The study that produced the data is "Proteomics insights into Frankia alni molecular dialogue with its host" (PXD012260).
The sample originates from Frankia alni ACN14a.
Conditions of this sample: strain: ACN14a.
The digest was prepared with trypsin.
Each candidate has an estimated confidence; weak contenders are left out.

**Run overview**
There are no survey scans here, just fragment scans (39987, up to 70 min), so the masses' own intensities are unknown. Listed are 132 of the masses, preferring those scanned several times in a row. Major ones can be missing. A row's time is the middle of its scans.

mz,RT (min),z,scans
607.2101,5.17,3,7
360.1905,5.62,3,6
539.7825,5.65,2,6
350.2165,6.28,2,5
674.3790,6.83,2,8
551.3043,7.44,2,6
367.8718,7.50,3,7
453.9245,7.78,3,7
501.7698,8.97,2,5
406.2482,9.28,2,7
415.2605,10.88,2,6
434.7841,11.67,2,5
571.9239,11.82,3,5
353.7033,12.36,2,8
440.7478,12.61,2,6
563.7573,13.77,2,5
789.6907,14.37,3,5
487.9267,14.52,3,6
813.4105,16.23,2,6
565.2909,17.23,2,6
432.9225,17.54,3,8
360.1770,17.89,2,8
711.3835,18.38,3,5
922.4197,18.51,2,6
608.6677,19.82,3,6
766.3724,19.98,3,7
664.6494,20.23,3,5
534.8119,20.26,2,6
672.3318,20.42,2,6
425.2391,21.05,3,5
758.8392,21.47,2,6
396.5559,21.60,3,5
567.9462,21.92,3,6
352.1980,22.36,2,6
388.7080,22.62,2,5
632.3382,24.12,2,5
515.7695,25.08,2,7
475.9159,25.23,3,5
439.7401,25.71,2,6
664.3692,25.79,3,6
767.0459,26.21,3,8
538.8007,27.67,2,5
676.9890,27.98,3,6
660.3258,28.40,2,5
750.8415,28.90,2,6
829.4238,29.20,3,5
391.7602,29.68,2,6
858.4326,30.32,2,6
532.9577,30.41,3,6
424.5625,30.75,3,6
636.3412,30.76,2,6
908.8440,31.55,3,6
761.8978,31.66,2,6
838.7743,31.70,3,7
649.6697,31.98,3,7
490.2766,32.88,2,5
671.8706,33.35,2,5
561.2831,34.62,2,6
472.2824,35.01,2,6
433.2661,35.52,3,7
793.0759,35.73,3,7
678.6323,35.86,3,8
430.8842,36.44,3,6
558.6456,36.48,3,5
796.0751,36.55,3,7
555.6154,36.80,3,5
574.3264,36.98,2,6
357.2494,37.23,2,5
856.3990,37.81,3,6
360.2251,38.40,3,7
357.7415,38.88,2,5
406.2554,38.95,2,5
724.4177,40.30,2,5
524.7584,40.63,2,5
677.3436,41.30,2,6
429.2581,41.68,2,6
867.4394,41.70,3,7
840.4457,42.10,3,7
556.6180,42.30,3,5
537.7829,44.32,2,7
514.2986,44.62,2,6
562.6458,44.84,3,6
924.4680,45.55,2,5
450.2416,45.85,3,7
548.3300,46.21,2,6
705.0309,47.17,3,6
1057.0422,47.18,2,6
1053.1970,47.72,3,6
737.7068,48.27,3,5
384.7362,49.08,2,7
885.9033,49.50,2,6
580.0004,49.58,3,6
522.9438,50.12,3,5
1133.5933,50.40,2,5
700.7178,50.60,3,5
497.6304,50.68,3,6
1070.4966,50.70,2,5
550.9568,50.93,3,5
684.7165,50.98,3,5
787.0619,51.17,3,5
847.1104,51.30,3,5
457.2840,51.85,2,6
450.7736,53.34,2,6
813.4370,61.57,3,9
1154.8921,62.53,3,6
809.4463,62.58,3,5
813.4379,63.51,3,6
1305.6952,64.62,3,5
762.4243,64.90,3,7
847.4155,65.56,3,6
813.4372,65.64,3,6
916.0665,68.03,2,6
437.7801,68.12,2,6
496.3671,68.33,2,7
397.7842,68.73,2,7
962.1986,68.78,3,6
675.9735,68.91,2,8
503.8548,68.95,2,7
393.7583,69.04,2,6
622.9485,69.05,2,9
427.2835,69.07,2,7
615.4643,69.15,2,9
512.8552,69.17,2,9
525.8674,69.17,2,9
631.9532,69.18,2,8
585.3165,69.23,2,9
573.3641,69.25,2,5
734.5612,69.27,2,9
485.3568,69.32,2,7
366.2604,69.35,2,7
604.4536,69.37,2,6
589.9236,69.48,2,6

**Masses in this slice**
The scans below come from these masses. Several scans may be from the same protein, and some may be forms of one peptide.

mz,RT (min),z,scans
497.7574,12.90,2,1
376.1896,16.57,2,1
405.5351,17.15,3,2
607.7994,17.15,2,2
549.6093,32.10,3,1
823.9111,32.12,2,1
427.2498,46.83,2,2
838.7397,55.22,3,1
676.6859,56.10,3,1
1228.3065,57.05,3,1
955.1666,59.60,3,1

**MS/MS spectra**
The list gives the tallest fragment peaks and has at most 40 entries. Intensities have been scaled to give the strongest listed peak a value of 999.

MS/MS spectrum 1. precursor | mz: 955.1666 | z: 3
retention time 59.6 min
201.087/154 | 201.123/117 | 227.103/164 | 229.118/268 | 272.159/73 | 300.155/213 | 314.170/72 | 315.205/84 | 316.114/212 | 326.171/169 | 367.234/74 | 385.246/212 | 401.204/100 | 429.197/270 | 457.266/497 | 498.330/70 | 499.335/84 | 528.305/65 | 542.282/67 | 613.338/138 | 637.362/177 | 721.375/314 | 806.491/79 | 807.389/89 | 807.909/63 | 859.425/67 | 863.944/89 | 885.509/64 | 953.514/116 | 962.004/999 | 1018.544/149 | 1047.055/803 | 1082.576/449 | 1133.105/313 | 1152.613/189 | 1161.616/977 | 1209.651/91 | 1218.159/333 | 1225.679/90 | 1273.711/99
Fragment annotation: 1225.679 -> y10, 613.338 -> y10++, 721.375 -> y12++, 863.944 -> y15++, 962.004 -> y17++, 1018.544 -> y18++, 1047.055 -> y19++, 1082.576 -> y20++, 1133.105 -> y21++, 1161.616 -> y22++, 1218.159 -> y23++, 229.118 -> b2, 300.155 -> b3, 429.197 -> b4, 542.282 -> b5, 1152.613 -> y22-H2O++, 201.123 -> a2, 272.159 -> a3, 401.204 -> a4, 201.087 -> int AE, 314.170 -> int AEL, 316.114 -> int DAE, 367.234 -> int GLPV, 385.246 -> int ALVT
Interpretation: LDAELGTAGLPVLGDTDSERFFALVTR
Estimated confidence: 99%
Runners-up: none in contention

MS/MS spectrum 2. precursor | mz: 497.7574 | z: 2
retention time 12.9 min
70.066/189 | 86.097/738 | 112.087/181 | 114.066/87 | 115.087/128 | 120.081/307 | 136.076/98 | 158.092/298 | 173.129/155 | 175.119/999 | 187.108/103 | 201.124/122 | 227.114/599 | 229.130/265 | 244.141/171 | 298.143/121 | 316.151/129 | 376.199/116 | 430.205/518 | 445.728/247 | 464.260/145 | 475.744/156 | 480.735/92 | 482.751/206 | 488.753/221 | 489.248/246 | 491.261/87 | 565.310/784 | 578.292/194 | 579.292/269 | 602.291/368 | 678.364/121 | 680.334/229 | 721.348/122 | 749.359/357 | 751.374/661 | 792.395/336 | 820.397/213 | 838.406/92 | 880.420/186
Fragment annotation: 175.119 -> y1, 464.260 -> y4, 565.310 -> y5, 680.334 -> y6, 751.374 -> y7, 244.141 -> b2, 430.205 -> b4, 602.291 -> b6, 749.359 -> b7, 820.397 -> b8, 158.092 -> y1-NH3, 229.130 -> y2-NH3, 376.199 -> y3-NH3, 445.728 -> y8-NH3++, 227.114 -> b2-NH3, 488.753 -> prec-H2O++, 489.248 -> prec-NH3++, 112.087 -> imm(R-NH3), 120.081 -> imm(F)
Interpretation: SRADTAFAR
Estimated confidence: 99%
Runners-up: none in contention

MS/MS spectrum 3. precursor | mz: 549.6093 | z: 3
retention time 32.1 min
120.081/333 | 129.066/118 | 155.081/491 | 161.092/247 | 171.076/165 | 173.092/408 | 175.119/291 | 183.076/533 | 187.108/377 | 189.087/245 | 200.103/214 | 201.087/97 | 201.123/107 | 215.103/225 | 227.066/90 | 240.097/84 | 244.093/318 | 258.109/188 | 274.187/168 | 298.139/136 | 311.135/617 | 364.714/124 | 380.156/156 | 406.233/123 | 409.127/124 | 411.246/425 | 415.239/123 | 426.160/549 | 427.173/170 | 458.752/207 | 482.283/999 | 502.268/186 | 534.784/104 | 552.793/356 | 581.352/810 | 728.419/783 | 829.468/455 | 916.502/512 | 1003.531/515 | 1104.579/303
Fragment annotation: 175.119 -> y1, 274.187 -> y2, 411.246 -> y3, 482.283 -> y4, 581.352 -> y5, 728.419 -> y6, 364.714 -> y6++, 829.468 -> y7, 415.239 -> y7++, 916.502 -> y8, 458.752 -> y8++, 1003.531 -> y9, 502.268 -> y9++, 1104.579 -> y10, 552.793 -> y10++, 201.087 -> b2, 406.233 -> y7-H2O++, 183.076 -> b2-H2O, 311.135 -> b3-H2O, 426.160 -> b4-H2O, 173.092 -> a2, 161.092 -> int TS-CO, 171.076 -> int TS-H2O, 187.108 -> int DV-CO, 189.087 -> int TS, 200.103 -> int AQ, 201.123 -> int VT, 215.103 -> int DV, 244.093 -> int QD, 120.081 -> imm(F)
Interpretation: EAQDVTSSTFVAHVR
Estimated confidence: 99%
Runners-up: none in contention

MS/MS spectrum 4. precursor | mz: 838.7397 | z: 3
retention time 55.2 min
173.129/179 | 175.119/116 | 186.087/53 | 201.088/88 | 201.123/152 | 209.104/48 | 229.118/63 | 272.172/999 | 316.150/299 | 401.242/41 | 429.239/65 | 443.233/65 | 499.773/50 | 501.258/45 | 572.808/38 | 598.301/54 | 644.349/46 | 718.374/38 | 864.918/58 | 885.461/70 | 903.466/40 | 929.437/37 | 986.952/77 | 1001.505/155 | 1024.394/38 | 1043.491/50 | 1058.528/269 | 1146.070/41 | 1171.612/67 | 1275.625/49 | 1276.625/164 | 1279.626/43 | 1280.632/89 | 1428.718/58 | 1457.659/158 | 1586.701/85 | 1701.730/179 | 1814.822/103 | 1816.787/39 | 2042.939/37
Fragment annotation: 175.119 -> y1, 272.172 -> y2, 864.918 -> y15++, 929.437 -> y16++, 986.952 -> y17++, 1043.491 -> y18++, 201.123 -> b2, 316.150 -> b3, 429.239 -> b4, 173.129 -> a2, 401.242 -> a4, 229.118 -> int LD
Interpretation: SLDLLDEPAVVVESERMDEDPR
Estimated confidence: 90%
Runners-up: none in contention

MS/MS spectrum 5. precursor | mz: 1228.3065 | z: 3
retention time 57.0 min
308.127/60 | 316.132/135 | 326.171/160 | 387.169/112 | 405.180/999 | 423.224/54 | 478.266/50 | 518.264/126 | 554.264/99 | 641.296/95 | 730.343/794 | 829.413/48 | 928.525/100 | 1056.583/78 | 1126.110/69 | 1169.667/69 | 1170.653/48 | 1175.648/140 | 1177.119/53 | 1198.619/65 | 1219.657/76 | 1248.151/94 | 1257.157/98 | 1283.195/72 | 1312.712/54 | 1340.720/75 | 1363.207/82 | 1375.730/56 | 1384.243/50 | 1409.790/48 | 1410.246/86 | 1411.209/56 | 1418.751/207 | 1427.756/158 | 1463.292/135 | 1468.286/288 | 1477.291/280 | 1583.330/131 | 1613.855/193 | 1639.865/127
Fragment annotation: 308.127 -> y3, 405.180 -> y4, 518.264 -> y5, 730.343 -> y7, 829.413 -> y8, 928.525 -> b9, 1056.583 -> b10, 1169.667 -> b11, 1613.855 -> b15, 1126.110 -> b21++, 1175.648 -> b22++, 1283.195 -> b24++, 1384.243 -> b26++, 1427.756 -> b27++, 1477.291 -> b28++, 1583.330 -> b30++, 1639.865 -> b31++, 387.169 -> y4-H2O, 1375.730 -> b26-NH3++, 1418.751 -> b27-H2O++, 1468.286 -> b28-H2O++, 316.132 -> int PMS, 326.171 -> int PDL, 423.224 -> int PDLP, 554.264 -> int PDLPM, 641.296 -> int PDLPMS
Interpretation: IVLDGPPVHQLSLEDLRPEAAVSQTTSVPDLPMSA
Estimated confidence: 90%
Runners-up: none in contention

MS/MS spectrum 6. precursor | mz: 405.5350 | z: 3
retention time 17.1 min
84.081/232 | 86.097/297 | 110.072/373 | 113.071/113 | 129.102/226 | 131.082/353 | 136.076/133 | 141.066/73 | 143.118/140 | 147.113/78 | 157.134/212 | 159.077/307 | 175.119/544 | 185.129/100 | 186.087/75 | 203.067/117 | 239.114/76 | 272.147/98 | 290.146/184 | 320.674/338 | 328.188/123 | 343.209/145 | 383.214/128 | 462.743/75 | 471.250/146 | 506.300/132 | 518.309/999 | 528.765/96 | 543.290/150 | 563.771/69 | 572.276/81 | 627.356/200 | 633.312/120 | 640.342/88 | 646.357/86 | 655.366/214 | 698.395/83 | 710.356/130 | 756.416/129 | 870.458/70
Fragment annotation: 175.119 -> y1, 518.309 -> y4, 655.366 -> y5, 328.188 -> y5++, 756.416 -> y6, 870.458 -> y7, 471.250 -> y8++, 528.765 -> y9++, 572.276 -> y10++, 159.077 -> b2, 462.743 -> y8-NH3++, 563.771 -> y10-NH3++, 141.066 -> b2-H2O, 131.082 -> a2, 186.087 -> int AN, 203.067 -> int SD, 239.114 -> int TH, 110.072 -> imm(H)
Interpretation: ASDANTHPFVR
Estimated confidence: 99%
Runners-up: none in contention

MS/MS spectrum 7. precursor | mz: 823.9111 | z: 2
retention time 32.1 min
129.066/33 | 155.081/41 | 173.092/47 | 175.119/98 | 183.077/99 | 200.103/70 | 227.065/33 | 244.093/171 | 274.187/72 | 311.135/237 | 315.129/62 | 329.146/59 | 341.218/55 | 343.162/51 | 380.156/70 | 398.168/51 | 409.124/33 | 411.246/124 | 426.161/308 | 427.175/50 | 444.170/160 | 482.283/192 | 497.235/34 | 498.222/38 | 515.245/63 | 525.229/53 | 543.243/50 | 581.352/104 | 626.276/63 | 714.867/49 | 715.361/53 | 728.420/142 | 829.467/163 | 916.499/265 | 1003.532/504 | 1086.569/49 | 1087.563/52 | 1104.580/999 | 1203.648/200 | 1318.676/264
Same neutral mass as scan 3, at another charge and at about the same time. Recurring here: that scan's y3, y4, y5, y6, y7, y8, y9 and y10.
Fragment annotation: 175.119 -> y1, 274.187 -> y2, 411.246 -> y3, 482.283 -> y4, 581.352 -> y5, 728.420 -> y6, 829.467 -> y7, 916.499 -> y8, 1003.532 -> y9, 1104.580 -> y10, 1203.648 -> y11, 1318.676 -> y12, 329.146 -> b3, 444.170 -> b4, 543.243 -> b5, 1086.569 -> y10-H2O, 1087.563 -> y10-NH3, 714.867 -> y13-H2O++, 715.361 -> y13-NH3++, 183.077 -> b2-H2O, 311.135 -> b3-H2O, 426.161 -> b4-H2O, 525.229 -> b5-H2O, 626.276 -> b6-H2O, 173.092 -> a2, 515.245 -> a5, 200.103 -> int AQ, 244.093 -> int QD, 315.129 -> int AQD, 343.162 -> int QDV
Interpretation: EAQDVTSSTFVAHVR
Estimated confidence: 99%
Runners-up: none in contention

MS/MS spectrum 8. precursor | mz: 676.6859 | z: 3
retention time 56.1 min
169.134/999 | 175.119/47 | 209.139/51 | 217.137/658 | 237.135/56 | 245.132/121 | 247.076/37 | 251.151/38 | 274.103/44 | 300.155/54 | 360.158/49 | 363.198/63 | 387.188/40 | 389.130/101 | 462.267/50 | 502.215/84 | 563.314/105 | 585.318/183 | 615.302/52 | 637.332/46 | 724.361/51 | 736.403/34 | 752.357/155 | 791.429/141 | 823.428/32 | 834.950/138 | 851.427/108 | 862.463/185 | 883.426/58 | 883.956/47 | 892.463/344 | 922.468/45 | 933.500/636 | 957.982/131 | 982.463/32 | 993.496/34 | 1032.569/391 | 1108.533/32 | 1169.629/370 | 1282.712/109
Fragment annotation: 175.119 -> y1, 363.198 -> y3, 462.267 -> y4, 563.314 -> y5, 791.429 -> y7, 862.463 -> y8, 933.500 -> y9, 1032.569 -> y10, 1169.629 -> y11, 585.318 -> y11++, 1282.712 -> y12, 834.950 -> y16++, 892.463 -> y17++, 957.982 -> y18++, 245.132 -> b2, 360.158 -> b3, 883.956 -> b17++, 724.361 -> b14-H2O++, 217.137 -> a2, 209.139 -> int HV-CO, 237.135 -> int HV, 247.076 -> int MD, 251.151 -> int LH, 274.103 -> int SGE, 300.155 -> int GEL, 387.188 -> int SGEL, 389.130 -> int DSGE
Interpretation: LMDSGELLHVAADLTVTSR
Estimated confidence: 99%
Runners-up: none in contention

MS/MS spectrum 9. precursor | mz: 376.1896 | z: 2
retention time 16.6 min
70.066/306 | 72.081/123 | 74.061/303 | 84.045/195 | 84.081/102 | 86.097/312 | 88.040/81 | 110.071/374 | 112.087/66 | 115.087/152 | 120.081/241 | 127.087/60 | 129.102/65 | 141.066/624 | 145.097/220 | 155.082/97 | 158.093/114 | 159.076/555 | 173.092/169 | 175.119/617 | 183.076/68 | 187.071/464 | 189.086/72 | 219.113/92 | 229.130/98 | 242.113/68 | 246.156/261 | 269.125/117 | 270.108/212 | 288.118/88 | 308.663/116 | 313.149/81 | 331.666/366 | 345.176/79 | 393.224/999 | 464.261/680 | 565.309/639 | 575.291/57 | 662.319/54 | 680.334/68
Compared with scan 2, the neutral mass is about 243.14 Da lighter. The peaks in common include scan 2's y1, y4, y5 and y6. Moved by the same mass: that scan's b4 to 187.071 (b2 here).
Fragment annotation: 175.119 -> y1, 246.156 -> y2, 393.224 -> y3, 464.261 -> y4, 565.309 -> y5, 680.334 -> y6, 187.071 -> b2, 288.118 -> b3, 158.093 -> y1-NH3, 229.130 -> y2-NH3, 662.319 -> y6-H2O, 331.666 -> y6-H2O++, 270.108 -> b3-H2O, 159.076 -> a2, 145.097 -> int TA-CO, 155.082 -> int TA-H2O, 173.092 -> int TA, 219.113 -> int AF, 74.061 -> imm(T), 88.040 -> imm(D), 112.087 -> imm(R-NH3), 120.081 -> imm(F)
Interpretation: ADTAFAR
Estimated confidence: 99%
Runners-up: none in contention

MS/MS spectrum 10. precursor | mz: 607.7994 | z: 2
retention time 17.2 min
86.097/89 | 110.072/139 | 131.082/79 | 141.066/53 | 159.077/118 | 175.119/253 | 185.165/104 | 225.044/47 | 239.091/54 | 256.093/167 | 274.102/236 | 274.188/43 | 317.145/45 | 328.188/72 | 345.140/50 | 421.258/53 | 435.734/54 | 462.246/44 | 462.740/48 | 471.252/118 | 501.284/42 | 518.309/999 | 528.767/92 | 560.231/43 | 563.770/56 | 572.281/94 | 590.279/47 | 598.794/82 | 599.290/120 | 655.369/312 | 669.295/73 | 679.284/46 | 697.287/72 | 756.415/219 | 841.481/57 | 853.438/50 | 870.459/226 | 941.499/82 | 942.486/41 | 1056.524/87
The same neutral mass as scan 6, in a different charge state and at about the same time. Recurring here: that scan's y4, y5, y5++, y6, y7, y8++, y9++ and y10++.
Fragment annotation: 175.119 -> y1, 274.188 -> y2, 421.258 -> y3, 518.309 -> y4, 655.369 -> y5, 328.188 -> y5++, 756.415 -> y6, 870.459 -> y7, 435.734 -> y7++, 941.499 -> y8, 471.252 -> y8++, 1056.524 -> y9, 528.767 -> y9++, 572.281 -> y10++, 159.077 -> b2, 274.102 -> b3, 345.140 -> b4, 560.231 -> b6, 697.287 -> b7, 501.284 -> y4-NH3, 853.438 -> y7-NH3, 462.246 -> y8-H2O++, 462.740 -> y8-NH3++, 563.770 -> y10-NH3++, 141.066 -> b2-H2O, 256.093 -> b3-H2O, 679.284 -> b7-H2O, 131.082 -> a2, 317.145 -> a4, 669.295 -> a7, 598.794 -> prec-H2O++, 599.290 -> prec-NH3++, 110.072 -> imm(H)
Interpretation: ASDANTHPFVR
Estimated confidence: 99%
Runners-up: none in contention

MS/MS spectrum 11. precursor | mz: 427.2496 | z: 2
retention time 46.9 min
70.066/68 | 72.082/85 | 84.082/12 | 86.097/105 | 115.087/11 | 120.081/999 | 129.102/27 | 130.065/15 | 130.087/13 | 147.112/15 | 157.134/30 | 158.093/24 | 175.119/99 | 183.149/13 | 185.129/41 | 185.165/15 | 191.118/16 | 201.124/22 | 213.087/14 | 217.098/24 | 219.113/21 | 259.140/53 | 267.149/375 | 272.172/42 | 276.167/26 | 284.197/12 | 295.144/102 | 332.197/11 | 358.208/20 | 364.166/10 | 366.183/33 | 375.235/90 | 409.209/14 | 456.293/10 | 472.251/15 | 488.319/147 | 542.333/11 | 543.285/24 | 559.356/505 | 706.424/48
Fragment annotation: 175.119 -> y1, 276.167 -> y2, 375.235 -> y3, 488.319 -> y4, 559.356 -> y5, 706.424 -> y6, 295.144 -> b2, 366.183 -> b3, 158.093 -> y1-NH3, 259.140 -> y2-NH3, 358.208 -> y3-NH3, 542.333 -> y5-NH3, 267.149 -> a2, 157.134 -> int AL-CO, 185.129 -> int AL, 191.118 -> int FA-CO, 201.124 -> int VT, 219.113 -> int FA, 284.197 -> int ALV, 332.197 -> int FAL, 72.082 -> imm(V), 86.097 -> imm(L/I), 120.081 -> imm(F)
Interpretation: FFALVTR
Estimated confidence: 99%
Runners-up: none in contention

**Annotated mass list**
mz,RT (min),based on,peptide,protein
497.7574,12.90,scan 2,SRADTAFAR,Glutamine amidotransferase type-2 domain-containing protein (Q0RBD9)
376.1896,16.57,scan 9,ADTAFAR,Glutamine amidotransferase type-2 domain-containing protein (Q0RBD9)
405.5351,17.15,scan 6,ASDANTHPFVR,Glutamine amidotransferase type-2 domain-containing protein (Q0RBD9)
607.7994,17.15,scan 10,ASDANTHPFVR,Glutamine amidotransferase type-2 domain-containing protein (Q0RBD9)
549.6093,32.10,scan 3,EAQDVTSSTFVAHVR,Glutamine amidotransferase type-2 domain-containing protein (Q0RBD9)
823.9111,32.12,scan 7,EAQDVTSSTFVAHVR,Glutamine amidotransferase type-2 domain-containing protein (Q0RBD9)
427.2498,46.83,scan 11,FFALVTR,Glutamine amidotransferase type-2 domain-containing protein (Q0RBD9)
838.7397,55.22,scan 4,SLDLLDEPAVVVESERMDEDPR,Glutamine amidotransferase type-2 domain-containing protein (Q0RBD9)
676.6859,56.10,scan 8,LMDSGELLHVAADLTVTSR,Glutamine amidotransferase type-2 domain-containing protein (Q0RBD9)
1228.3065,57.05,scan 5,IVLDGPPVHQLSLEDLRPEAAVSQTTSVPDLPMSA,Glutamine amidotransferase type-2 domain-containing protein (Q0RBD9)
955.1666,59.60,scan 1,LDAELGTAGLPVLGDTDSERFFALVTR,Glutamine amidotransferase type-2 domain-containing protein (Q0RBD9)

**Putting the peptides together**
- Scans 1, 2, 3, 4, 5, 6, 7, 8, 9, 10 and 11: 9 peptides of Glutamine amidotransferase type-2 domain-containing protein (FRAAL6624, Q0RBD9). These scans cover residues 58-81, 88-98, 115-141, 219-240 and 243-296 of its 296 residues.